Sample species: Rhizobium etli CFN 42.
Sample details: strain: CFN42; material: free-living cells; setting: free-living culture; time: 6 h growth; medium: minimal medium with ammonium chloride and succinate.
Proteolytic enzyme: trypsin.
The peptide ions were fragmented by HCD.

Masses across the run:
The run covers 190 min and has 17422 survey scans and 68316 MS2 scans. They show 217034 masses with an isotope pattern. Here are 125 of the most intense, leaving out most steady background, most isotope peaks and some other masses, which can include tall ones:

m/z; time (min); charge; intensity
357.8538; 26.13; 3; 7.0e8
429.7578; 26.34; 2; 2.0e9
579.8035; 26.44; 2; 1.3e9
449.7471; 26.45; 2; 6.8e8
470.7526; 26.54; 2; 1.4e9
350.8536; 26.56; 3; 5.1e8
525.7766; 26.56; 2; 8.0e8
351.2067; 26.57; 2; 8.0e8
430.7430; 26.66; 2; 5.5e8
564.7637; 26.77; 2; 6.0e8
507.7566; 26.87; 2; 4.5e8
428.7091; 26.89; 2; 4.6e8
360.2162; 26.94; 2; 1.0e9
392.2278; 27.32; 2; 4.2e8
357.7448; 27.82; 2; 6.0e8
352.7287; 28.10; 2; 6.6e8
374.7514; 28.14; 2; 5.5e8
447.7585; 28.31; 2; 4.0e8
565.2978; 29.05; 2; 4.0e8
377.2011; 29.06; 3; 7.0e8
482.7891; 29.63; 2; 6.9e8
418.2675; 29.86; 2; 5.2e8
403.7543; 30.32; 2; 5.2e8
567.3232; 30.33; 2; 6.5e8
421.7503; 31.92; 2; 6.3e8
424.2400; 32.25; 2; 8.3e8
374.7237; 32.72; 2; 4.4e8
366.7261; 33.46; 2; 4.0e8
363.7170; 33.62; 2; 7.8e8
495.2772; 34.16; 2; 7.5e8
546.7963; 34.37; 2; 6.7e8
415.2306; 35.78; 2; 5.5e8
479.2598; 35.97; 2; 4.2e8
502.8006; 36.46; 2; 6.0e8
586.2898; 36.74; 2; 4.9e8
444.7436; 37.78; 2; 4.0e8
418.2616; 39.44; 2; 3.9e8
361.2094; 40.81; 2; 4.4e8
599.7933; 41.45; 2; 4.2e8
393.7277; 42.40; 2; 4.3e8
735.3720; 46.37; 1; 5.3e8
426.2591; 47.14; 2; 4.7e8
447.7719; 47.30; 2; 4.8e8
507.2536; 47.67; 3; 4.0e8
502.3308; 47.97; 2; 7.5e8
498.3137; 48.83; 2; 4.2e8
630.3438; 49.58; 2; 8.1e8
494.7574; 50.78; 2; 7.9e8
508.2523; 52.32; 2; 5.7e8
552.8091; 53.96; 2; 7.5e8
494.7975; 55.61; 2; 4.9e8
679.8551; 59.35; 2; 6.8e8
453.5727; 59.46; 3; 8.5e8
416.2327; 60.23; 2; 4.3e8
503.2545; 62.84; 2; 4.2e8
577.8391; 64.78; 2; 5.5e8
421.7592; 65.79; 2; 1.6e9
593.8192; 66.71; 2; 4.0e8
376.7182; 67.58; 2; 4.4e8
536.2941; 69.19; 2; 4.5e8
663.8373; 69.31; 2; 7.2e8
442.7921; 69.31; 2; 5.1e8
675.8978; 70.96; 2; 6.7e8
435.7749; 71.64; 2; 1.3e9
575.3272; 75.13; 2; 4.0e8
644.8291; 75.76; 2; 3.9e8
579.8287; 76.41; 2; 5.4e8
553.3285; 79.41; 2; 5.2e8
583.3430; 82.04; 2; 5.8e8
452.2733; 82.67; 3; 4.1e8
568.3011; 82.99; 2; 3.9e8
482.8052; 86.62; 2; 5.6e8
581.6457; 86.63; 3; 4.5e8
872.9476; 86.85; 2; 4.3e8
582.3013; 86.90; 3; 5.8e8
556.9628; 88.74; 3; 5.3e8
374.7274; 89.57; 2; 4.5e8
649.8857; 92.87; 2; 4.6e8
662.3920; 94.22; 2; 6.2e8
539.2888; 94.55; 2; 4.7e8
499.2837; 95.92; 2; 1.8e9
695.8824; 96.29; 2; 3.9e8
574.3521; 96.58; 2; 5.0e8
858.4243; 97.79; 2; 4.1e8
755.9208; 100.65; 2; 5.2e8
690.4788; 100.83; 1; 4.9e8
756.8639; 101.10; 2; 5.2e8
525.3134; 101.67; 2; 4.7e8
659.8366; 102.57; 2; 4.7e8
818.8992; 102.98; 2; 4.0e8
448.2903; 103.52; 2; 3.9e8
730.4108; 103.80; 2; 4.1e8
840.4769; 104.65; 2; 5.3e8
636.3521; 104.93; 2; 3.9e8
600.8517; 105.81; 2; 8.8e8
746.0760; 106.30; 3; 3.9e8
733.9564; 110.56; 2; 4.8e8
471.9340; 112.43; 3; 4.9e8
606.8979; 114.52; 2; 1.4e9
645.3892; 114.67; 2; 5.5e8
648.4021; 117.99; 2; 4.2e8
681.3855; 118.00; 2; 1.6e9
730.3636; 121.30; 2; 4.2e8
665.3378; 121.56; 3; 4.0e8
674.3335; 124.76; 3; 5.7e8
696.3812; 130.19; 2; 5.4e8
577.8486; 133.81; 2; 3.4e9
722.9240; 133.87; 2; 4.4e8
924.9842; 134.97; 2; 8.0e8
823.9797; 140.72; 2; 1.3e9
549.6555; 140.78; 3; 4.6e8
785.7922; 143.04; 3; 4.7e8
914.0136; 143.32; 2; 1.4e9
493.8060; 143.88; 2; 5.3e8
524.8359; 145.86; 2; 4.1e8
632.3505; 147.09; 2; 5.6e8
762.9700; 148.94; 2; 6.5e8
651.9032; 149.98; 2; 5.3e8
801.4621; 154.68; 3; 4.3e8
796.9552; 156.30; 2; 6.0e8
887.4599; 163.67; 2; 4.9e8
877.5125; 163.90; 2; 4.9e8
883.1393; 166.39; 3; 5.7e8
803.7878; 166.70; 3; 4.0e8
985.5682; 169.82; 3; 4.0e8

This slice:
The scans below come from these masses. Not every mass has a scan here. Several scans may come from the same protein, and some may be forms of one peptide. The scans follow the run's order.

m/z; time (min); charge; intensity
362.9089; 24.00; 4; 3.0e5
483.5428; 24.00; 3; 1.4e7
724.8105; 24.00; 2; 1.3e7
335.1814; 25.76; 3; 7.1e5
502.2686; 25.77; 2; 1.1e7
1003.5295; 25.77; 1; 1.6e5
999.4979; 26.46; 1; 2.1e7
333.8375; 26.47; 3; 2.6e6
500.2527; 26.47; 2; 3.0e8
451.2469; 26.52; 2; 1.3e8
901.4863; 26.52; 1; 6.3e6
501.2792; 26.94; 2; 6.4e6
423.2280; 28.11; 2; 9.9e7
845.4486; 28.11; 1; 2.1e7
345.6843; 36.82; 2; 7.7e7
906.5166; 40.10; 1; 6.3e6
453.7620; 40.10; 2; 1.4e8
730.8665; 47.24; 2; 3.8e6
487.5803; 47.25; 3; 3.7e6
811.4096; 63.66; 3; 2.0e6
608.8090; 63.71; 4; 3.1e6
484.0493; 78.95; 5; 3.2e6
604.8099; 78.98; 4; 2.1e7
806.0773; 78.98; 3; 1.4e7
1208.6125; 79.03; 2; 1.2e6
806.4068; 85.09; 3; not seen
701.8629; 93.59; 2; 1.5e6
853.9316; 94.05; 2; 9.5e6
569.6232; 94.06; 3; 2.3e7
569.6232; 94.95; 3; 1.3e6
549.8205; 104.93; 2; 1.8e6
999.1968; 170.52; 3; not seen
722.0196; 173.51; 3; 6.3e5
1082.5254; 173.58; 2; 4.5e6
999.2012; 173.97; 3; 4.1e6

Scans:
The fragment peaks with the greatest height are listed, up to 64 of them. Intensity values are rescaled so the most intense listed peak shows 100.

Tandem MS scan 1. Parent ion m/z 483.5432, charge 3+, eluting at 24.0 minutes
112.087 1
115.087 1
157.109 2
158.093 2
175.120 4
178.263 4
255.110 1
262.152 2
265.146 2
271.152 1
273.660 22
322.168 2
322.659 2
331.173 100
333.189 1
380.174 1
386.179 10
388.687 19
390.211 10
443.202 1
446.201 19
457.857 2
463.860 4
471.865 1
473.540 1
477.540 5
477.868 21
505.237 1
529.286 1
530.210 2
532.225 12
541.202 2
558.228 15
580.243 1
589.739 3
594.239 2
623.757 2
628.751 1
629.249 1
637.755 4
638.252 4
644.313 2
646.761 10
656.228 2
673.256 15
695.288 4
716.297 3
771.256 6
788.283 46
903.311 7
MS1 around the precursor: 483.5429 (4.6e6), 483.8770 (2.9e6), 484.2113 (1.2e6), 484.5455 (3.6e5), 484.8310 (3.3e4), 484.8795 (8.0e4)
Ranked matches:
* RNDGDDDDRGASR [99%]
What each peak is: 331.173: y6++, 788.283: b7, 273.660: y5++, 477.868: precursor-NH3+++, 446.201: y8++, 388.687: y7++, 558.228: b5, 673.256: b6, 532.225: y10++, 386.179: b3, 390.211: y4, 646.761: y12++, 903.311: b8, 771.256: b7-NH3, 477.540: precursor-H2O+++, 175.120: y1, 638.252: y12-NH3++, 637.755: b12++, 589.739: y11++, 656.228: b6-NH3, 322.659: y6-NH3++, 541.202: b5-NH3, 157.109: y1-H2O, 265.146: y5-NH3++, 594.239: b11++, 158.093: y1-NH3, 644.313: y6-NH3, 322.168: y6-H2O++, 530.210: b9++, 262.152: y2, 443.202: b4, 529.286: y5-NH3, 271.152: b2, 112.087: R-NH3 immonium, 629.249: b12-H2O++ isotope, 333.189: y3, 628.751: b12-H2O++, 380.174: y7-NH3++

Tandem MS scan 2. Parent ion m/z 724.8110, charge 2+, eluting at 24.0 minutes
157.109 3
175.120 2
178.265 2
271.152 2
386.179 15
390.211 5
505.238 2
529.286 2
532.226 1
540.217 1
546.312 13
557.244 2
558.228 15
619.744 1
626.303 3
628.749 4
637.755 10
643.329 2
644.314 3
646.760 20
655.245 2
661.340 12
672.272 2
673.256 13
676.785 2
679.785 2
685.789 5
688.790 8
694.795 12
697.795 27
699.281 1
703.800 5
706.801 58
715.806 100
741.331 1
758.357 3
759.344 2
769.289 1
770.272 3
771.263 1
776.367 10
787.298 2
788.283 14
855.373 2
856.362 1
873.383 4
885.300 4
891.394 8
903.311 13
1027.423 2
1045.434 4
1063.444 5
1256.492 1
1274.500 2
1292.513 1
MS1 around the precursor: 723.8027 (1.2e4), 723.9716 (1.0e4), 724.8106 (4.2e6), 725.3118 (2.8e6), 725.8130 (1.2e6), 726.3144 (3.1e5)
The same neutral mass as scan 1, at another charge and at about the same time. The peaks in common include scan 1's b6, b7, b8, b12++, y1, y4, y10++ and y12++.
Ranked matches:
* RNDGDDDDRGASR [99%]
What each peak is: 715.806: precursor-H2O++, 646.760: y12++, 386.179: b3, 558.228: b5, 788.283: b7, 546.312: y5, 673.256: b6, 903.311: b8, 661.340: y6, 637.755: b12++, 776.367: y7, 891.394: y8, 1063.444: y10, 390.211: y4, 628.749: b12-H2O++, 873.383: y8-H2O, 885.300: b8-H2O, 1045.434: y10-H2O, 770.272: b7-H2O, 758.357: y7-H2O, 157.109: y1-H2O, 644.314: y6-NH3, 643.329: y6-H2O, 759.344: y7-NH3, 175.120: y1, 271.152: b2, 655.245: b6-H2O, 529.286: y5-NH3, 1274.500: b12, 540.217: b5-H2O, 1256.492: b12-H2O, 1292.513: y12, 771.263: b7-NH3, 532.226: y10++

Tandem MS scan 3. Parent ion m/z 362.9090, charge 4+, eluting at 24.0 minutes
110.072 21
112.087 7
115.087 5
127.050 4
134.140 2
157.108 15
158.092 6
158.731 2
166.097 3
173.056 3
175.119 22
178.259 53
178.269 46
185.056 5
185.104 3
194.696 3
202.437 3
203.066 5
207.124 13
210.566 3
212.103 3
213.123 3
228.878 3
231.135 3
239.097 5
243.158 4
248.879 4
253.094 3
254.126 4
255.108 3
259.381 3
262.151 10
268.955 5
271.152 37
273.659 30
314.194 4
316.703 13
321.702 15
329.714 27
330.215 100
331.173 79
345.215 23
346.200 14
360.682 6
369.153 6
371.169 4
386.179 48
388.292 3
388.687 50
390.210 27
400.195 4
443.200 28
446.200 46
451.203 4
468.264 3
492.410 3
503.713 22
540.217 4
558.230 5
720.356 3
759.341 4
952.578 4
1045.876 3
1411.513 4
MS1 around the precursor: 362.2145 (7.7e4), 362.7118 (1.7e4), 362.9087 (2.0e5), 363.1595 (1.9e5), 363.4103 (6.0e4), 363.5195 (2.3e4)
Same neutral mass as scan 2, in a different charge state and at about the same time. Shared peaks include scan 2's b2, b3, b5, y1 and y4.
Ranked matches:
* RNDGDDDDRGASR [99%]
What each peak is: 331.173: y6++, 388.687: y7++, 386.179: b3, 446.200: y8++, 271.152: b2, 273.659: y5++, 443.200: b4, 390.210: y4, 175.119: y1, 503.713: y9++, 157.108: y1-H2O, 262.151: y2, 112.087: R-NH3 immonium, 369.153: b3-NH3, 158.092: y1-NH3, 558.230: b5, 243.158: a2, 400.195: int. DRGA, 759.341: y7-NH3, 254.126: b2-NH3, 540.217: b5-H2O, 173.056: int. DG

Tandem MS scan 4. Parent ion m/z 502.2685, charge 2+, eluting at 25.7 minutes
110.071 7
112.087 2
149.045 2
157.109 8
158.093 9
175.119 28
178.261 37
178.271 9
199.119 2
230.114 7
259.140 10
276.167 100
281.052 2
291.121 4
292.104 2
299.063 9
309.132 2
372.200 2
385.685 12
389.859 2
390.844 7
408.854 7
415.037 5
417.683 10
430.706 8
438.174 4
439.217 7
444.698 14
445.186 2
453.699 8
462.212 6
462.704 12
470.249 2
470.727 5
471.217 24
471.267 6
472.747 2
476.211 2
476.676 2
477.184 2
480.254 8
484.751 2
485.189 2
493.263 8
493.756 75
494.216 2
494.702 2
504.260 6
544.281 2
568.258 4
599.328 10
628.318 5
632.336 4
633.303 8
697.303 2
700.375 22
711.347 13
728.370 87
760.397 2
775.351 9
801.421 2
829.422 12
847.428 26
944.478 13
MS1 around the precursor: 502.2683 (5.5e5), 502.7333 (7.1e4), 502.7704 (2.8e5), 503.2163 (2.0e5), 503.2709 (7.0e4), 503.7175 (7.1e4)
Ranked matches:
* RSQVQETR [99%]
What each peak is: 276.167: y2, 728.370: b6, 493.756: precursor-NH3++, 175.119: y1, 847.428: y7, 700.375: a6, 711.347: b6-NH3, 829.422: b7, 599.328: b5, 259.140: y2-NH3, 158.093: y1-NH3, 493.263: precursor-H2O++, 157.109: y1-H2O, 471.267: b4, 632.336: y5, 801.421: a7, 112.087: R-NH3 immonium, 372.200: b3, 760.397: y6

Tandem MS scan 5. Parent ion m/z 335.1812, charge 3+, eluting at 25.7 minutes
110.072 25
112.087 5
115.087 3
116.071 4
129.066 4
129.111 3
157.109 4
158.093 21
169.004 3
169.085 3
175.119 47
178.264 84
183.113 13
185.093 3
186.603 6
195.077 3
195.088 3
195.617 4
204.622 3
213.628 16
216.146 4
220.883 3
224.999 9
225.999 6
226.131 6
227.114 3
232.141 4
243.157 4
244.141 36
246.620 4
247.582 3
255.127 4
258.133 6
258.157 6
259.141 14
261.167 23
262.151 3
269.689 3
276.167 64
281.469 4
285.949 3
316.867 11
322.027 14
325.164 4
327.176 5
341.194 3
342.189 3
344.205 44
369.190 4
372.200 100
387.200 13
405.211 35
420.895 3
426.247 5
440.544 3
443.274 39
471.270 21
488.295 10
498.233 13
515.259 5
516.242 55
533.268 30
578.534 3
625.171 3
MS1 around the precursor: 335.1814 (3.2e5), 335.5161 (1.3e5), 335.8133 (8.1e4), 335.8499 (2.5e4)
The same neutral mass as scan 4, at another charge and at about the same time. Shared peaks include scan 4's b3, b4, y1 and y2.
Ranked matches:
* RSQVQETR [99%]
What each peak is: 372.200: b3, 276.167: y2, 516.242: y4-NH3, 175.119: y1, 344.205: a3, 443.274: a4, 244.141: b2, 405.211: y3, 533.268: y4, 158.093: y1-NH3, 471.270: b4, 259.141: y2-NH3, 387.200: y3-H2O, 258.157: y2-H2O, 258.133: y4-H2O++, 186.603: b3++, 226.131: b2-H2O, 112.087: R-NH3 immonium, 515.259: y4-H2O, 216.146: a2, 157.109: y1-H2O, 227.114: b2-NH3

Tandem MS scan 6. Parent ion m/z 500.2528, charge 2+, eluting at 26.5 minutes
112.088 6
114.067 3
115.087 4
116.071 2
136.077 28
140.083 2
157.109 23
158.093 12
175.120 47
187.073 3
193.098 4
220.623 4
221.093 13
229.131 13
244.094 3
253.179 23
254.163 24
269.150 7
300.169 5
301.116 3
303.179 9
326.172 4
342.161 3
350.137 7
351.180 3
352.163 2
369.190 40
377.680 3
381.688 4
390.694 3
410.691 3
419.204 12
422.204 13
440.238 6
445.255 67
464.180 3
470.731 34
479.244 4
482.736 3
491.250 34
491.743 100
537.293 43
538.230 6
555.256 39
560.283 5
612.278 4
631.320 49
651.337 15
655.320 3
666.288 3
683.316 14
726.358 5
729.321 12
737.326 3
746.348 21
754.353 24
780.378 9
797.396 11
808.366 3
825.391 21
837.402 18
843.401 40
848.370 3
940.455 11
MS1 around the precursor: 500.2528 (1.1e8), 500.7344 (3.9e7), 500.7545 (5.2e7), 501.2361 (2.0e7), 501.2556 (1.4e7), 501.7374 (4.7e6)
Ranked matches:
* RPDADGAAAR [99%]
What each peak is: 491.743: precursor-NH3++, 445.255: y5, 631.320: y7, 175.120: y1, 369.190: b3, 843.401: y9, 555.256: b5, 491.250: precursor-H2O++, 754.353: b8, 254.163: b2, 157.109: y1-H2O, 746.348: y8, 825.391: b9, 683.316: b7, 229.131: y2-NH3, 422.204: y9++, 729.321: y8-NH3, 158.093: y1-NH3, 797.396: a9, 538.230: b5-NH3, 112.088: R-NH3 immonium, 300.169: y3-NH3, 726.358: a8, 560.283: y6, 612.278: b6, 737.326: b8-NH3, 351.180: b3-H2O, 808.366: b9-NH3, 377.680: b8++, 187.073: int. DA, 244.094: int. ADG, 655.320: a7, 666.288: b7-NH3, 342.161: b7++, 352.163: b3-NH3

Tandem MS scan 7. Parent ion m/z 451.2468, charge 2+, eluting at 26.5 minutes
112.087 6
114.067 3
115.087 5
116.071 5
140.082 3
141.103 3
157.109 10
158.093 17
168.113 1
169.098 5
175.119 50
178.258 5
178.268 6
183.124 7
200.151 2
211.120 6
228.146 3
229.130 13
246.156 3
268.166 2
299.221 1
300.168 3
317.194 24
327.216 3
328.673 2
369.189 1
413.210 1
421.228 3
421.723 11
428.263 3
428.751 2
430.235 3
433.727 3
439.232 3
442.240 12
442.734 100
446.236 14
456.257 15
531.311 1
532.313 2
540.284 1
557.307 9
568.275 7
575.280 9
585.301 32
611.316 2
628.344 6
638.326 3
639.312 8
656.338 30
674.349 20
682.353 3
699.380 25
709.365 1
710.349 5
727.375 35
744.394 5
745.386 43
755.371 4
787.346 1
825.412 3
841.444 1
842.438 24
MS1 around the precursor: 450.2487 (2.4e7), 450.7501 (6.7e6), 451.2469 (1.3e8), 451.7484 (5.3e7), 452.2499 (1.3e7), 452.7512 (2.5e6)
Ranked matches:
* RAVEEAAR [99%]
What each peak is: 442.734: precursor-NH3++, 175.119: y1, 745.386: y7, 727.375: b7, 585.301: b5, 656.338: b6, 699.380: a7, 317.194: y3, 674.349: y6, 158.093: y1-NH3, 456.257: b4, 446.236: y4, 229.130: y2-NH3, 442.240: precursor-H2O++, 157.109: y1-H2O, 575.280: y5, 557.307: a5, 639.312: b6-NH3, 568.275: b5-NH3, 628.344: a6, 211.120: b2-NH3, 112.087: R-NH3 immonium, 710.349: b7-NH3, 638.326: b6-H2O, 439.232: b4-NH3, 327.216: b3, 246.156: y2, 300.168: y3-NH3, 428.263: a4, 228.146: b2, 328.673: b6++, 200.151: a2, 709.365: b7-H2O, 299.221: a3

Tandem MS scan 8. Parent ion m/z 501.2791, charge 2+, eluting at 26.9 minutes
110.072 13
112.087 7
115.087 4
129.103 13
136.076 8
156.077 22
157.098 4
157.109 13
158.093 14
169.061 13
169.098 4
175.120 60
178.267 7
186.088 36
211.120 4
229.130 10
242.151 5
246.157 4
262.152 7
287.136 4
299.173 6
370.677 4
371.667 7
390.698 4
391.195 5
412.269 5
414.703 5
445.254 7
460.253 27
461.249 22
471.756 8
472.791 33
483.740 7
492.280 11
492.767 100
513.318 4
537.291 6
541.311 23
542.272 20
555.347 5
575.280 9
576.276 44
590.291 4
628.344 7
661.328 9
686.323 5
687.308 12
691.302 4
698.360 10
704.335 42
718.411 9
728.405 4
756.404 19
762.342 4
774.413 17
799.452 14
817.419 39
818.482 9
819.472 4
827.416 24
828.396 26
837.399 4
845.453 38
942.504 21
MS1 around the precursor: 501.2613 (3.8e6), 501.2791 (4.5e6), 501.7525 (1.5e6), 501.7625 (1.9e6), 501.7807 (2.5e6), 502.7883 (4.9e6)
Ranked matches:
* RALAESQAR [99%]
What each peak is: 492.767: precursor-NH3++, 175.120: y1, 845.453: y8, 541.311: b5, 461.249: y4, 756.404: b7, 774.413: y7, 158.093: y1-NH3, 157.109: y1-H2O, 492.280: precursor-H2O++, 229.130: y2-NH3, 661.328: y6, 628.344: b6, 262.152: b5-H2O++, 112.087: R-NH3 immonium, 412.269: b4, 513.318: a5, 211.120: b2-NH3, 590.291: y5, 246.157: y2, 287.136: y5-NH3++, 728.405: a7
Probably co-isolated: GQIQGQESR, charge 2, m/z 501.75; its peaks: 186.088: b2, 299.173: b3, 391.195: y3, 576.276: y5, 704.335: y6, 817.419: y7

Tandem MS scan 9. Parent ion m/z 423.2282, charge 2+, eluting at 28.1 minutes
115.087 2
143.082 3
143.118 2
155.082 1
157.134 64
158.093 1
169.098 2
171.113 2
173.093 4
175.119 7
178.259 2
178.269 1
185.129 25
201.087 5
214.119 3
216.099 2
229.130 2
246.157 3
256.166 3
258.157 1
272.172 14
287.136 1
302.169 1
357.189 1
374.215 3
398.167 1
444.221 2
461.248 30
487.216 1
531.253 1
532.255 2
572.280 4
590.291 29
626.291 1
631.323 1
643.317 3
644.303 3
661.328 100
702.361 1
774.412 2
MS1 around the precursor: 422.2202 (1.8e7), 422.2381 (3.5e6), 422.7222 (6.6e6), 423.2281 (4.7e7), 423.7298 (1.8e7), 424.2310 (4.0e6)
Relative to scan 8, the neutral mass is about 156.10 Da lighter. Shared peaks include that scan's y1, y2, y4, y5, y6 and y7. Shifted by that mass: scan 8's b4 to 256.166 (b3 here).
Ranked matches:
* ALAESQAR [99%]
What each peak is: 661.328: y6, 157.134: a2, 461.248: y4, 590.291: y5, 185.129: b2, 175.119: y1, 201.087: int. AE, 173.093: int. AE-CO, 572.280: y5-H2O, 256.166: b3, 643.317: y6-H2O, 374.215: y3, 644.303: y6-NH3, 246.157: y2, 444.221: y4-NH3, 774.412: y7, 229.130: y2-NH3, 216.099: int. SQ, 287.136: y5-NH3++, 357.189: y3-NH3, 158.093: y1-NH3

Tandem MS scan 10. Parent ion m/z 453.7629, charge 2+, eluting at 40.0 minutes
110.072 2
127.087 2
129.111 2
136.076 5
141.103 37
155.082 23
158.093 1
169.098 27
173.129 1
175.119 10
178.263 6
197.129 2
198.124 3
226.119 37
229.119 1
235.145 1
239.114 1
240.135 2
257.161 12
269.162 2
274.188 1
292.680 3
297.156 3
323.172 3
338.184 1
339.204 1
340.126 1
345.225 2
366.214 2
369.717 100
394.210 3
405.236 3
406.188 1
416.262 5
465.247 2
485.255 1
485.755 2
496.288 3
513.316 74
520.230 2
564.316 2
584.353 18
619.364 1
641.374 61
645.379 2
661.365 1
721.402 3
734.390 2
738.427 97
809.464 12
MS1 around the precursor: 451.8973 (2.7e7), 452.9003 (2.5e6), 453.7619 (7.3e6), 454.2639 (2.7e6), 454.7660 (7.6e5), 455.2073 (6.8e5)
Ranked matches:
* PAPGAPAAVR [99%]
What each peak is: 369.717: y8++, 738.427: y8, 513.316: y5, 641.374: y7, 226.119: int. APG, 141.103: a2, 169.098: b2, 155.082: int. PG, 584.353: y6, 809.464: y9, 257.161: y5++, 175.119: y1, 416.262: y4, 292.680: y6++, 394.210: b5, 721.402: y8-NH3, 405.236: y9++, 297.156: int. APGA, 323.172: b4, 496.288: y5-NH3, 465.247: int. PGAPAA, 240.135: int. APA, 127.087: int. PG-CO, 345.225: y3, 366.214: a5, 339.204: int. PAAV, 274.188: y2, 158.093: y1-NH3

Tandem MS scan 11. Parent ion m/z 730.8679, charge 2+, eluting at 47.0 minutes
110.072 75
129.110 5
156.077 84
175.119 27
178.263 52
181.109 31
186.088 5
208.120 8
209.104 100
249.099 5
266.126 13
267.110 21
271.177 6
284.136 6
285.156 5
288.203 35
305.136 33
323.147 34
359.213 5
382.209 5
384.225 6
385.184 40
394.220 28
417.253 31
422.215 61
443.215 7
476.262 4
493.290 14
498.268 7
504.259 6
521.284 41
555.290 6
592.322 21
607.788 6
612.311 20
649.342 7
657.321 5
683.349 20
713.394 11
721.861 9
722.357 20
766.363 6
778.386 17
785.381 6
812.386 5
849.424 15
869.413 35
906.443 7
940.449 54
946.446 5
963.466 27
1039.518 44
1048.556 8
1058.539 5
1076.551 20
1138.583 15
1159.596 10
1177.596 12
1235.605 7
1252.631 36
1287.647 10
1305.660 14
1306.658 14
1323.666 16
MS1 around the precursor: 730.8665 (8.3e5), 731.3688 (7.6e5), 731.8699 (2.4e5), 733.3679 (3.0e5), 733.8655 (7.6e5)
Ranked matches:
* HANVVAGEAGGITQH [99%]
What each peak is: 209.104: b2, 156.077: y1, 110.072: H immonium, 422.215: b4, 940.449: y10, 1039.518: y11, 521.284: b5, 385.184: y3, 1252.631: y13, 869.413: y9, 323.147: b3, 305.136: b3-H2O, 181.109: a2, 394.220: a4, 963.466: b11, 592.322: b6, 267.110: y2-NH3, 612.311: y6, 722.357: precursor-NH3++, 1076.551: b12, 683.349: y7, 778.386: b8, 1323.666: y14, 849.424: b9, 1138.583: y12, 1306.658: b14 isotope, 1305.660: b14, 493.290: a5, 266.126: y2-H2O, 1177.596: b13, 1159.596: b13-H2O, 1287.647: b14-H2O, 721.861: precursor-H2O++, 1048.556: a12, 1235.605: y13-NH3, 649.342: b7, 498.268: y4, 906.443: b10, 555.290: y5, 284.136: y2, 384.225: int. ANVV, 504.259: b5-NH3, 946.446: b11-NH3, 285.156: int. ANV, 812.386: y8, 1058.539: b12-H2O, 186.088: int. AN

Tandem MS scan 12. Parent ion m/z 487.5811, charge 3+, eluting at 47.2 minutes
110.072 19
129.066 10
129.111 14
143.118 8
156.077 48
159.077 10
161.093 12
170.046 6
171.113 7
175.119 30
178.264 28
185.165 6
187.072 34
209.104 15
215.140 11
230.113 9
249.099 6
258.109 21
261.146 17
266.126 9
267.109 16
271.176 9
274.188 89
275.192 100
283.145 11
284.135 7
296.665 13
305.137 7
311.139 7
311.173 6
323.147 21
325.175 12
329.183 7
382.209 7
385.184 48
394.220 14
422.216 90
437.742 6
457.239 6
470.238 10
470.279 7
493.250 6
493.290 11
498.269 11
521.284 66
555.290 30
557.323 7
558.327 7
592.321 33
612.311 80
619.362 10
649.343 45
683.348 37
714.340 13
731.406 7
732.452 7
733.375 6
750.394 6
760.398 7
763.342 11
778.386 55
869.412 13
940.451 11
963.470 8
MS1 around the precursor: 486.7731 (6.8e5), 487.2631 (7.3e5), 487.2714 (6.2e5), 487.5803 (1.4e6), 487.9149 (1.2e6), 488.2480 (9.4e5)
Same neutral mass as scan 11, at another charge and at about the same time. Shared peaks include that scan's y2, y3, y4, y5, y6, y7, y9 and y10.
Ranked matches:
* HANVVAGEAGGITQH [99%]
What each peak is: 422.216: b4, 612.311: y6, 521.284: b5, 778.386: b8, 385.184: y3, 156.077: y1, 649.343: b7, 683.348: y7, 187.072: int. GE, 592.321: b6, 555.290: y5, 258.109: int. AGE, 323.147: b3, 110.072: H immonium, 261.146: b5++, 267.109: y2-NH3, 209.104: b2, 394.220: a4, 296.665: b6++, 869.412: y9, 325.175: b7++, 215.140: int. IT, 498.269: y4, 940.451: y10, 493.290: a5, 129.066: int. AG, 159.077: int. GE-CO, 266.126: y2-H2O, 230.113: int. TQ, 143.118: int. VA-CO, 963.470: b11, 329.183: int. GGIT, 284.135: y2, 171.113: int. VA, 305.137: b3-H2O, 750.394: a8

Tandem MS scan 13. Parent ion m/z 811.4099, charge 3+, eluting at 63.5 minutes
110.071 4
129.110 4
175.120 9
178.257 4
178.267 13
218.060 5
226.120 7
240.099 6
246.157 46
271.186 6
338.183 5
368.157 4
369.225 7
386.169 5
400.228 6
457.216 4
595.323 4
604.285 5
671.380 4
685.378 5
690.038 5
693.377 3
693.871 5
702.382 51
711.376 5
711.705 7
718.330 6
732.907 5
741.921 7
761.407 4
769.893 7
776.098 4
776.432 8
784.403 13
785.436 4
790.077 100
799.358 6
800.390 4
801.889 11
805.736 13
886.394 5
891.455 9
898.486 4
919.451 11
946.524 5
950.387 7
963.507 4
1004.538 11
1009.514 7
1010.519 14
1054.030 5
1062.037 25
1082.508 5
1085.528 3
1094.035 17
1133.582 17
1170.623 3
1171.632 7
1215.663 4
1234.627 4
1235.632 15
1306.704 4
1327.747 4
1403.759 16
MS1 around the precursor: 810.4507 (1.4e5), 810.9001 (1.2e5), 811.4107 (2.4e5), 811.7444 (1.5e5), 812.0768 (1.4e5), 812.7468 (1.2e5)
Ranked matches:
* ANDRPRPVVLNHLSPEEM[Oxidation]DAR [90%]
What each peak is: 790.077: precursor-CH4SO+++, 246.157: y2, 1094.035: b19++, 805.736: precursor-NH3+++, 175.120: y1, 776.432: b14-H2O++, 711.705: y18+++ isotope, 741.921: b13++, 950.387: y8, 799.358: y7-CH4SO, 886.394: y8-CH4SO, 338.183: int. HLS, 711.376: y18+++, 685.378: b12++, 898.486: b16++, 1215.663: b11-NH3, 110.071: H immonium, 457.216: b4, 785.436: b14++, 1085.528: b19-NH3++

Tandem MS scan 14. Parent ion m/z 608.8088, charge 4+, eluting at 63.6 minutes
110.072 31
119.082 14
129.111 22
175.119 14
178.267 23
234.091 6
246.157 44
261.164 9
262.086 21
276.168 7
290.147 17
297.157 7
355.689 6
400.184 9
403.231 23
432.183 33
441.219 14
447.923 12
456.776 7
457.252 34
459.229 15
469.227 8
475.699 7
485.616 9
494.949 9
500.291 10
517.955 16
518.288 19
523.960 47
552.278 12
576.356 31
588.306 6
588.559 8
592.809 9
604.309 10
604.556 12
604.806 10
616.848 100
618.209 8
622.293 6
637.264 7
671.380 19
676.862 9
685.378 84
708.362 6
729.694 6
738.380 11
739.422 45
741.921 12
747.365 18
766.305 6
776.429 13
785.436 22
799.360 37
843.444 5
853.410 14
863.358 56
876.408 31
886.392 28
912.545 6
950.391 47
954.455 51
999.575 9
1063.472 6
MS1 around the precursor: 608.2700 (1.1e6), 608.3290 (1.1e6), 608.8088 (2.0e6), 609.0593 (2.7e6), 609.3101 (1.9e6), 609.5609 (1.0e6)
The same neutral mass as scan 13, in a different charge state and at about the same time. Recurring here: that scan's b12++, b13++, b14++, y1, y2 and y8.
Ranked matches:
* ANDRPRPVVLNHLSPEEM[Oxidation]DAR [90%]
What each peak is: 616.848: b11++, 685.378: b12++, 863.358: y7, 950.391: y8, 523.960: b14+++, 246.157: y2, 799.360: y7-CH4SO, 457.252: b12+++, 432.183: y7++, 110.072: H immonium, 886.392: y8-CH4SO, 785.436: b14++, 175.119: y1, 853.410: y15-NH3++, 776.429: b14-H2O++, 604.556: precursor-NH3++++, 741.921: b13++, 604.806: precursor-NH3++++ isotope, 604.309: precursor-H2O++++, 494.949: b13+++, 676.862: b12-NH3++, 592.809: precursor-CH4SO++++, 400.184: y7-CH4SO++, 618.209: int. PEEM[Oxidation]D, 475.699: y8++, 637.264: y5, 729.694: b19+++, 766.305: y6, 355.689: b6++, 1063.472: y9

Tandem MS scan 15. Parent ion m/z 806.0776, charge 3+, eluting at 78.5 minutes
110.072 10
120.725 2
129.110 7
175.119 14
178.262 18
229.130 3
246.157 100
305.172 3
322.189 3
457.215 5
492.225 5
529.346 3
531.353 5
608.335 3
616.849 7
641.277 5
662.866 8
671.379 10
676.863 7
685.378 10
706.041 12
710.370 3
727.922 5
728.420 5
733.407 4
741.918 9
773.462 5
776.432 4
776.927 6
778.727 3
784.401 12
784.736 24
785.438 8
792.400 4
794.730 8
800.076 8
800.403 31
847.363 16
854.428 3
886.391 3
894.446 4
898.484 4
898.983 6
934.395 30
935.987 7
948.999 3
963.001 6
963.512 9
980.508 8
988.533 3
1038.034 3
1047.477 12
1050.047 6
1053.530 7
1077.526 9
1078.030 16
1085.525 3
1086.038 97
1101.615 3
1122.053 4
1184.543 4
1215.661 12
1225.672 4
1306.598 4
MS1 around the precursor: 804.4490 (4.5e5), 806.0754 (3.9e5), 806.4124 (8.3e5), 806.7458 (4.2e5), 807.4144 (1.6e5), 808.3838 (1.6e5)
Against scan 14, the neutral mass is about 16.00 Da lighter. The peaks in common include scan 14's b11++, b12++, b13++, b14++, y1 and y2. Moved by the same mass: that scan's y7 to 847.363, y8 to 934.395, y9 to 1047.477.
Ranked matches:
* ANDRPRPVVLNHLSPEEMDAR [99%]
What each peak is: 246.157: y2, 1086.038: b19++, 800.403: precursor-NH3+++, 934.395: y8, 847.363: y7, 1078.030: b19-NH3++ isotope, 175.119: y1, 1215.661: b11-NH3, 706.041: y18+++, 1047.477: y9, 685.378: b12++, 110.072: H immonium, 963.512: b17++ isotope, 1077.526: b19-NH3++, 741.918: b13++, 800.076: precursor-H2O+++, 980.508: y17++, 785.438: b14++, 616.849: b11++, 676.863: b12-NH3++, 963.001: b17++, 776.927: b14-NH3++, 898.983: b16++ isotope, 1050.047: y18-NH3++, 457.215: b4, 492.225: y4, 641.277: y11-NH3++, 776.432: b14-H2O++, 733.407: b13-NH3++, 1184.543: y10, 898.484: b16++, 1101.615: b10-NH3, 710.370: b6, 608.335: b11-NH3++, 229.130: y2-NH3, 988.533: b9-NH3

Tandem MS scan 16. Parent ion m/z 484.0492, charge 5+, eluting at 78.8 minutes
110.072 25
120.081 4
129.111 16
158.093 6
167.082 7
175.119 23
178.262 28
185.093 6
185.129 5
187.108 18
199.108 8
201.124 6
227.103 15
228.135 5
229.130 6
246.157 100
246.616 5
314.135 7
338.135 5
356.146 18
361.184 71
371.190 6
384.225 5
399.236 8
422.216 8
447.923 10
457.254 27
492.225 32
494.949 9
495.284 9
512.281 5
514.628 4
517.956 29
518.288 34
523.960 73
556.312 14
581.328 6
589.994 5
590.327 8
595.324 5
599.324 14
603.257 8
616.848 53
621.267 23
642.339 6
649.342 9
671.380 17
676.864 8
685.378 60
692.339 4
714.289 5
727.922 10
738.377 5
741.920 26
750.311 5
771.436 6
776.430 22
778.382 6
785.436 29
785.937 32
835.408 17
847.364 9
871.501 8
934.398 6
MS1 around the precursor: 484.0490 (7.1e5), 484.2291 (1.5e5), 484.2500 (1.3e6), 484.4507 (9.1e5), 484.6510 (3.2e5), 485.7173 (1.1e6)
Same neutral mass as scan 15, at another charge and at about the same time. Shared peaks include scan 15's b12++, b13++, b14++, y1, y2, y4, y7 and y8.
Ranked matches:
* ANDRPRPVVLNHLSPEEMDAR [99%]
What each peak is: 246.157: y2, 523.960: b14+++, 361.184: y3, 685.378: b12++, 616.848: b11++, 785.937: b14++ isotope, 492.225: y4, 785.436: b14++, 457.254: b12+++, 741.920: b13++, 110.072: H immonium, 621.267: y5, 175.119: y1, 776.430: b14-H2O++, 356.146: int. PEE, 227.103: int. PE, 599.324: b16+++, 556.312: b15+++, 495.284: b13+++ isotope, 494.949: b13+++, 847.364: y7, 676.864: b12-NH3++, 199.108: int. PE-CO, 603.257: y5-H2O, 167.082: int. SP-H2O, 314.135: int. SPE, 185.093: int. SP, 934.398: y8, 229.130: y2-NH3, 642.339: b17+++, 158.093: a2, 201.124: int. LS, 228.135: int. LN, 338.135: int. PEE-H2O, 750.311: y6, 246.616: y4++

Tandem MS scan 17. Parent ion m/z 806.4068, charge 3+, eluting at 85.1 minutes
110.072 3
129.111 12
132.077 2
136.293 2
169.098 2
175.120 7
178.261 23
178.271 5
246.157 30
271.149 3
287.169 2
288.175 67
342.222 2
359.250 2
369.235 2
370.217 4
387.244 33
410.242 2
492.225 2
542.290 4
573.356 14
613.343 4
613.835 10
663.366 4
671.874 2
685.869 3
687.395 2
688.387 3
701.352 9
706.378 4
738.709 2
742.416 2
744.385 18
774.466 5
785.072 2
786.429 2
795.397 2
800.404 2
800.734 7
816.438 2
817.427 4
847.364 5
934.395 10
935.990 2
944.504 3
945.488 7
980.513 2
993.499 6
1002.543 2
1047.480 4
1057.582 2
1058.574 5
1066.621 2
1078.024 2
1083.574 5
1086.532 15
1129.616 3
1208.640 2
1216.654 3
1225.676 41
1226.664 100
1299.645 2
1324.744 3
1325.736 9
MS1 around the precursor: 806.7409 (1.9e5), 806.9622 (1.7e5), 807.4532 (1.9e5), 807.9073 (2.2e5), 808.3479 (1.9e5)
Against scan 15, this peptide measures about 0.99 Da heavier. The peaks in common include that scan's y1, y2, y4, y7, y8, y9 and y17++. Moved by the same mass, divided by the ion's charge: scan 15's b12++ to 685.869, b13++ to 742.416, b19++ to 1086.532.
Ranked matches:
* AN[Deamidated]DRPRPVVLNHLSPEEMDAR [80%]
What each peak is: 246.157: y2, 744.385: y19+++, 1086.532: b19++, 934.395: y8, 175.120: y1, 800.734: precursor-NH3+++, 847.364: y7, 1047.480: y9, 685.869: b12++, 110.072: H immonium, 1216.654: b11-NH3, 742.416: b13++, 980.513: y17++, 1078.024: b19-NH3++, 800.404: precursor-H2O+++, 492.225: y4

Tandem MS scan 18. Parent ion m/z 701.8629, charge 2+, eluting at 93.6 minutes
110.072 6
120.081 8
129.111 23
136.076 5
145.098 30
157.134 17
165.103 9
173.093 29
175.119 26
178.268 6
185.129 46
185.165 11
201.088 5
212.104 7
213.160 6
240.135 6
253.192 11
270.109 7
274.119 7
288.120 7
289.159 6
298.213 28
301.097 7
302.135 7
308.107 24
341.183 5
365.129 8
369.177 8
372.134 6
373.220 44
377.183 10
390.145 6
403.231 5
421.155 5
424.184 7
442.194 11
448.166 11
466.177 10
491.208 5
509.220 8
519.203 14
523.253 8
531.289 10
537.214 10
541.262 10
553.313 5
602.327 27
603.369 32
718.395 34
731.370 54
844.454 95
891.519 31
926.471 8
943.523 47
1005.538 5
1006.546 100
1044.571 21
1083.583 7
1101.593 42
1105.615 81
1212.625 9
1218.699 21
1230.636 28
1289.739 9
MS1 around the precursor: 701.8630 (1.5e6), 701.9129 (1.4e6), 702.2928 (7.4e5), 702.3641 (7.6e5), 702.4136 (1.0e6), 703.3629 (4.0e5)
Ranked matches:
* TAEGTVIEAQLDR [99%]
What each peak is: 844.454: y7, 731.370: y6, 943.523: y8, 1101.593: y10, 145.098: a2, 173.093: b2, 1230.636: y11, 602.327: y5, 175.119: y1, 1044.571: y9, 442.194: b5-H2O, 531.289: y4, 541.262: b6-H2O, 1212.625: y11-H2O, 288.120: int. EGT, 270.109: int. EGT-H2O, 302.135: b3, 1083.583: y10-H2O, 403.231: y3

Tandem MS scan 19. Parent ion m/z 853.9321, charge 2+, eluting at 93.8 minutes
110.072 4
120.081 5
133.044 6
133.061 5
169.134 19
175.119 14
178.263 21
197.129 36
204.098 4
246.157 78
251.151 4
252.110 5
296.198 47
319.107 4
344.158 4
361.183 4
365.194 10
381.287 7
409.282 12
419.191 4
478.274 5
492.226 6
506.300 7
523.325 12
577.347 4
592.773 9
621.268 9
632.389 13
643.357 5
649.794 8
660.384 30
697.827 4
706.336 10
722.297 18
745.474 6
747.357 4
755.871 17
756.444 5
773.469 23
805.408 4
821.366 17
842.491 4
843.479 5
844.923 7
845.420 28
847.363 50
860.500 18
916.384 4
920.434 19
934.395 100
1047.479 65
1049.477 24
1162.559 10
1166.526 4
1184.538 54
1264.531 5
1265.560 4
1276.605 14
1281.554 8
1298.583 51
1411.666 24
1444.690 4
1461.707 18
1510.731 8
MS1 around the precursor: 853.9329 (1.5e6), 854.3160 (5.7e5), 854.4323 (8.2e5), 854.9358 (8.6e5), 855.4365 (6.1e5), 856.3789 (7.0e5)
Compared with scan 16, the neutral mass is about 709.36 Da lighter. Shared peaks include scan 16's y1, y2, y3, y4, y5, y7 and y8.
Ranked matches:
* PVVLNHLSPEEMDAR [99%]
What each peak is: 934.395: y8, 246.157: y2, 1047.479: y9, 1184.538: y10, 1298.583: y11, 847.363: y7, 296.198: b3, 197.129: b2, 660.384: b6, 845.420: precursor-NH3++, 1411.666: y12, 773.469: b7, 169.134: a2, 1461.707: b13, 860.500: b8, 755.871: y13++, 175.119: y1, 632.389: a6, 409.282: b4, 523.325: b5, 706.336: y12++, 365.194: int. LNH, 621.268: y5, 592.773: y10++, 1510.731: y13, 649.794: y11++, 1281.554: y11-NH3, 381.287: a4, 844.923: precursor-H2O++, 506.300: b5-NH3, 745.474: a7, 492.226: y4, 843.479: b8-NH3, 252.110: int. NH, 756.444: b7-NH3, 643.357: b6-NH3, 1444.690: b13-NH3, 805.408: y14++, 344.158: y3-NH3, 842.491: b8-H2O, 916.384: y8-H2O, 1166.526: y10-H2O, 697.827: y12-NH3++, 361.183: y3, 110.072: H immonium, 251.151: int. HL, 747.357: y13-NH3++

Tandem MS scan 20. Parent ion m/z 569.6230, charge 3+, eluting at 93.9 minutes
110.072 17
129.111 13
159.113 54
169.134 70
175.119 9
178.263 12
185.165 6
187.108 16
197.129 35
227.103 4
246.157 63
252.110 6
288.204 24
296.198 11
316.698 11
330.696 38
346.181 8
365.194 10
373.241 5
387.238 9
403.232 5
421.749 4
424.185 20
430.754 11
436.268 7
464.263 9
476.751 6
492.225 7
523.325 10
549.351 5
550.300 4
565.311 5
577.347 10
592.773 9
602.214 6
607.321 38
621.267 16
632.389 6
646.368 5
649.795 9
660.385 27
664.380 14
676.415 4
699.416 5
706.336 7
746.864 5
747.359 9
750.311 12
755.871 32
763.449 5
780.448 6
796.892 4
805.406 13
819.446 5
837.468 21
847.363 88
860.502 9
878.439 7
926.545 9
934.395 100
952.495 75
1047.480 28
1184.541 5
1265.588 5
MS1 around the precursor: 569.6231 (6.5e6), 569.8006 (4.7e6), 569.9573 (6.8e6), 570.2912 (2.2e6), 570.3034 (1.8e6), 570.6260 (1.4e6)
The same neutral mass as scan 19, in a different charge state and at about the same time. Recurring here: scan 19's y8, y9, y10, y10++, y11++, y12++, y13++ and y14++.
Ranked matches:
* PVVLNHLSPEEMDAR [99%]
What each peak is: 934.395: y8, 847.363: y7, 169.134: a2, 246.157: y2, 330.696: b6++, 197.129: b2, 755.871: y13++, 1047.480: y9, 660.385: b6, 424.185: y7++, 110.072: H immonium, 621.267: y5, 805.406: y14++, 750.311: y6, 430.754: b8++, 296.198: b3, 523.325: b5, 365.194: int. LNH, 387.238: b7++, 860.502: b8, 649.795: y11++, 592.773: y10++, 747.359: y13-NH3++, 464.263: int. VLNH, 175.119: y1, 706.336: y12++, 492.225: y4, 632.389: a6, 602.214: int. PEEMD, 252.110: int. NH, 1184.541: y10, 746.864: y13-H2O++, 796.892: y14-NH3++, 227.103: int. PE, 421.749: b8-H2O++

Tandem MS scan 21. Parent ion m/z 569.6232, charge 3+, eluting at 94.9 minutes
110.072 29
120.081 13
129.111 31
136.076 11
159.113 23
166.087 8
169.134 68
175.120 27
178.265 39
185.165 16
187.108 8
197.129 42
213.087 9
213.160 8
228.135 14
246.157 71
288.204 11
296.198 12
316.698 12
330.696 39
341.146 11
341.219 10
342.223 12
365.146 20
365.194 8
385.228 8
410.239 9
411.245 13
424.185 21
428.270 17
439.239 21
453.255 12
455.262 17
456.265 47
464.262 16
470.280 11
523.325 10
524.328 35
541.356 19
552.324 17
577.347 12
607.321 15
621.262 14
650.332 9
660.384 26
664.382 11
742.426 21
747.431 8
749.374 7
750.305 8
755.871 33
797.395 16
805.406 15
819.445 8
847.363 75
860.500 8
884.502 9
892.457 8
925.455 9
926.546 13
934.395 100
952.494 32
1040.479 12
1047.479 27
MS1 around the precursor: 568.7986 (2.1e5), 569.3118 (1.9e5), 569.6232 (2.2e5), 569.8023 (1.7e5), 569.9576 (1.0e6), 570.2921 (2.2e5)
The same precursor as scan 20. The peaks in common include scan 20's y5, y6, y7, y7++, y8, y9, y13++ and y14++.
Ranked matches:
* PVVLNHLSPEEMDAR [99%]
What each peak is: 934.395: y8, 847.363: y7, 246.157: y2, 169.134: a2, 197.129: b2, 330.696: b6++, 755.871: y13++, 110.072: H immonium, 1047.479: y9, 175.120: y1, 660.384: b6, 424.185: y7++, 464.262: int. VLNH, 185.165: int. VL-CO, 805.406: y14++, 228.135: int. LN, 621.262: y5, 296.198: b3, 470.280: b9-H2O++, 523.325: b5, 365.194: int. LNH, 750.305: y6, 860.500: b8, 213.160: int. VL

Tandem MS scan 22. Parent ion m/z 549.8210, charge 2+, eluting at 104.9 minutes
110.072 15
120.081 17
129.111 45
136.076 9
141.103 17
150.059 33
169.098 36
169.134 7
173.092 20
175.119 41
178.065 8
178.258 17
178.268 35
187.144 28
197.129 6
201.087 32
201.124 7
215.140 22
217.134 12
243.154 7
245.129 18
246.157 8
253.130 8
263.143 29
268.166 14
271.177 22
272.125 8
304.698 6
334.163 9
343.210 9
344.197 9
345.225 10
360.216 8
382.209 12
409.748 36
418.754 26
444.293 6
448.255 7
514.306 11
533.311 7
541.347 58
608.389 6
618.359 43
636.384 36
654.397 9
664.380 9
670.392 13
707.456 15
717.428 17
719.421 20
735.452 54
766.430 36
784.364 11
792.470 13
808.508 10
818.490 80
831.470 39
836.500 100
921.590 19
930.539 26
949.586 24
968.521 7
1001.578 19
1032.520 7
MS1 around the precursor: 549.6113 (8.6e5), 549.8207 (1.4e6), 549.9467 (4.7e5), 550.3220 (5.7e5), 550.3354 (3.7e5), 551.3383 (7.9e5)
Ranked matches:
* VSRPPVVTIM [99%]
What each peak is: 836.500: b8, 818.490: b8-H2O, 735.452: b7, 409.748: b8-H2O++, 636.384: b6, 169.098: b2-H2O, 150.059: y1, 263.143: y2, 418.754: b8++, 949.586: b9, 921.590: a9, 707.456: a7, 808.508: a8, 343.210: b3, 448.255: y8-NH3++, 608.389: a6

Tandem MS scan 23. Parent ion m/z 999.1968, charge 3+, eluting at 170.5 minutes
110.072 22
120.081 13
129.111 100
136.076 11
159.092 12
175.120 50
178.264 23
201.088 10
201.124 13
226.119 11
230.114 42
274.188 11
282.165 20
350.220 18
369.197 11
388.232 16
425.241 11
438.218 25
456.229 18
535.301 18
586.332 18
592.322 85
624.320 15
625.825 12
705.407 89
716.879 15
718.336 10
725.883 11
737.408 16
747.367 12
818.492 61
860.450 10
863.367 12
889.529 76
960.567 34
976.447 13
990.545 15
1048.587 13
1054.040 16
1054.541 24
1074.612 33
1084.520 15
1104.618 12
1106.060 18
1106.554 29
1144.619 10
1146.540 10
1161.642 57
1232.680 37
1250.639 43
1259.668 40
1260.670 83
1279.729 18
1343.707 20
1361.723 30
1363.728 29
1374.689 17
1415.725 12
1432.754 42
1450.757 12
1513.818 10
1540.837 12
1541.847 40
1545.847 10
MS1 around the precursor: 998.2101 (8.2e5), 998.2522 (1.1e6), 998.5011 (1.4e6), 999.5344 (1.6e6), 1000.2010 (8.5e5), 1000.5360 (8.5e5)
Ranked matches:
* IVHLGAGGITESDISLAEASNAAIIGFNVR [99%]
What each peak is: 705.407: b8, 592.322: y5, 889.529: y8, 818.492: b9, 1161.642: y11, 175.120: y1, 1250.639: b13, 1432.754: y14, 1232.680: y12, 960.567: y9, 1074.612: y10, 1361.723: y13, 1363.728: b14, 1054.541: b22++ isotope, 110.072: H immonium, 1343.707: y13-H2O, 535.301: y4, 350.220: b3, 388.232: y3, 1054.040: b22++, 716.879: y14++, 120.081: F immonium, 201.124: int. IS, 1048.587: b11, 625.825: b13++, 1450.757: b15, 1415.725: y14-NH3, 725.883: b15++, 274.188: y2, 201.088: int. AE, 1144.619: y11-NH3, 1545.847: y15

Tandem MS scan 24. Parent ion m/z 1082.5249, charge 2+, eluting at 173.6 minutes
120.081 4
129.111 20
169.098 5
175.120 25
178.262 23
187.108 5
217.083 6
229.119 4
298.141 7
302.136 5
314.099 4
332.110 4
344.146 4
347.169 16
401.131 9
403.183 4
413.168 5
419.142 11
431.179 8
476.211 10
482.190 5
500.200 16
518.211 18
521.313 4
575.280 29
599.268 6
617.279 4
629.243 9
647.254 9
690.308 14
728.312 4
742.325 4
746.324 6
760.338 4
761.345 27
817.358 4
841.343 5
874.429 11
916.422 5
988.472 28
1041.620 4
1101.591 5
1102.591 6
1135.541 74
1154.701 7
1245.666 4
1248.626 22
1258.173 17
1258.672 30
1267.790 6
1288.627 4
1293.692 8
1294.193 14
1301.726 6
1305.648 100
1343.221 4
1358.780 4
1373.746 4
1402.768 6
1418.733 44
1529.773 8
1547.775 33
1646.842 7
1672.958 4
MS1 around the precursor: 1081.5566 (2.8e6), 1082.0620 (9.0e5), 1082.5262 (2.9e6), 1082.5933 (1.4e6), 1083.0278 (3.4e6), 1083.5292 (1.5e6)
Ranked matches:
* VSESDVELGIFNIADVEGDR [99%]
What each peak is: 1305.648: y12, 1135.541: y10, 1418.733: y13, 1547.775: y14, 575.280: y5, 988.472: y9, 761.345: y7, 175.120: y1, 1248.626: y11, 518.211: b5, 347.169: y3, 500.200: b5-H2O, 690.308: y6, 874.429: y8, 419.142: int. SESD, 476.211: y4, 1529.773: y14-H2O, 431.179: int. ESDV, 1646.842: y15, 298.141: b3-H2O, 217.083: int. SE, 746.324: b7, 599.268: b6-H2O, 187.108: b2, 302.136: int. SDV, 169.098: b2-H2O, 916.422: b9, 617.279: b6, 332.110: int. ESD, 120.081: F immonium, 229.119: int. VE, 1288.627: y12-NH3, 403.183: b4, 344.146: int. DVE, 728.312: b7-H2O, 314.099: int. ESD-H2O

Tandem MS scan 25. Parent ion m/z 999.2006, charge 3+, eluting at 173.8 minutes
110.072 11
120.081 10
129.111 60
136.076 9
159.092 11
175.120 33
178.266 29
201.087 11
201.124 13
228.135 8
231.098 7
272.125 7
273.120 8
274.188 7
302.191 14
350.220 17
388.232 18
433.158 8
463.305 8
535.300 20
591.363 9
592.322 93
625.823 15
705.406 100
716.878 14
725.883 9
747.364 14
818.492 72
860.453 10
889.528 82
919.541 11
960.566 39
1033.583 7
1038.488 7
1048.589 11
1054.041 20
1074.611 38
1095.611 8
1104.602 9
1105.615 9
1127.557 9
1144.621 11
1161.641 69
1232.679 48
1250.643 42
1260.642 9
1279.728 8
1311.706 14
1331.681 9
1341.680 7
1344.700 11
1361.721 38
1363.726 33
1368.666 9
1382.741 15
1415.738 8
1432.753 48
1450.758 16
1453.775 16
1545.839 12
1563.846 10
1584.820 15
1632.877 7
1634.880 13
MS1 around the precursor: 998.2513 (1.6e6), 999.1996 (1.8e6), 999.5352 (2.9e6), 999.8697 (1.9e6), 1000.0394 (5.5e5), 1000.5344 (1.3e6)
Same precursor as scan 23, but 3 min later. Recurring here: scan 23's y9, y10, y11, y12, y13, y14, y14++ and y15.
Ranked matches:
* IVHLGAGGITESDISLAEASNAAIIGFNVR [99%]
What each peak is: 705.406: b8, 592.322: y5, 889.528: y8, 818.492: b9, 1161.641: y11, 1232.679: y12, 1432.753: y14, 1250.643: b13, 960.566: y9, 1361.721: y13, 1074.611: y10, 1363.726: b14, 175.120: y1, 1054.041: b22++, 535.300: y4, 388.232: y3, 350.220: b3, 1450.758: b15, 625.823: b13++, 716.878: y14++, 1634.880: b17, 201.124: int. IS, 1545.839: y15, 201.087: int. AE, 1048.589: b11, 1344.700: y13-NH3, 1144.621: y11-NH3, 919.541: b10, 110.072: H immonium, 1563.846: b16, 120.081: F immonium, 591.363: b6, 725.883: b15++, 433.158: int. TESD, 1415.738: y14-NH3, 463.305: b4, 273.120: int. ASN, 228.135: int. GGI, 231.098: int. TE, 1632.877: y16, 272.125: int. AEA, 274.188: y2

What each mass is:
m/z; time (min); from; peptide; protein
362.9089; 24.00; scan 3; RNDGDDDDRGASR; infB
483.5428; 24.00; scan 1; RNDGDDDDRGASR; infB
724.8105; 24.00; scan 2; RNDGDDDDRGASR; infB
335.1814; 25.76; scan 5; RSQVQETR; infB
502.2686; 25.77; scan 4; RSQVQETR; infB
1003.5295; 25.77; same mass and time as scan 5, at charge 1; RSQVQETR; infB
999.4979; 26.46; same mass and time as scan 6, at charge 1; RPDADGAAAR; infB
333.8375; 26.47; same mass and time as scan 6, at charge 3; RPDADGAAAR; infB
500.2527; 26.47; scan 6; RPDADGAAAR; infB
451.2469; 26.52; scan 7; RAVEEAAR; infB
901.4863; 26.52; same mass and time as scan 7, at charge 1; RAVEEAAR; infB
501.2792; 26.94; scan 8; RALAESQAR; infB
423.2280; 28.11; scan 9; ALAESQAR; infB
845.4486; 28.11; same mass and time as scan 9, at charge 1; ALAESQAR; infB
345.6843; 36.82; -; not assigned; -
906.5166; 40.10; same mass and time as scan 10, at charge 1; PAPGAPAAVR; infB
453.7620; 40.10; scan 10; PAPGAPAAVR; infB
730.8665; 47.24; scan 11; HANVVAGEAGGITQH; infB
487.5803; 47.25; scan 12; HANVVAGEAGGITQH; infB
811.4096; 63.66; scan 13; ANDRPRPVVLNHLSPEEM[Oxidation]DAR; infB
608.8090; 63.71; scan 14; ANDRPRPVVLNHLSPEEM[Oxidation]DAR; infB
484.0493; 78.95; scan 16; ANDRPRPVVLNHLSPEEMDAR; infB
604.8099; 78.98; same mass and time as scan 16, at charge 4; ANDRPRPVVLNHLSPEEMDAR; infB
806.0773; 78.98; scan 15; ANDRPRPVVLNHLSPEEMDAR; infB
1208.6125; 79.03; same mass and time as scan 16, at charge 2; ANDRPRPVVLNHLSPEEMDAR; infB
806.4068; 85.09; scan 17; AN[Deamidated]DRPRPVVLNHLSPEEMDAR (uncertain); infB, if the peptide is right
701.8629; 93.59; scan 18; TAEGTVIEAQLDR; infB
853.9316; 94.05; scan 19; PVVLNHLSPEEMDAR; infB
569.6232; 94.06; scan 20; PVVLNHLSPEEMDAR; infB
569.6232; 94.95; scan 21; PVVLNHLSPEEMDAR; infB
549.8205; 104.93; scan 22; VSRPPVVTIM; infB
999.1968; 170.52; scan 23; IVHLGAGGITESDISLAEASNAAIIGFNVR; infB
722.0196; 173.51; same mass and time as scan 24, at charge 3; VSESDVELGIFNIADVEGDR; infB
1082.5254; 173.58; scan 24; VSESDVELGIFNIADVEGDR; infB
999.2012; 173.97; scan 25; IVHLGAGGITESDISLAEASNAAIIGFNVR; infB

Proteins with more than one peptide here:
- Scans 1, 2, 3, 4, 5, 6, 7, 8, 9, 10, 11, 12, 13, 14, 15, 16, 18, 19, 20, 21, 22, 23, 24 and 25: 14 peptides of Translation initiation factor IF-2 (infB, Q2KDZ5). These scans cover residues 112-132, 134-142, 175-182, 225-244, 247-259, 321-328, 393-422, 438-452, 589-601 and 747-776 of its 916 residues. Scan 17 may belong here too.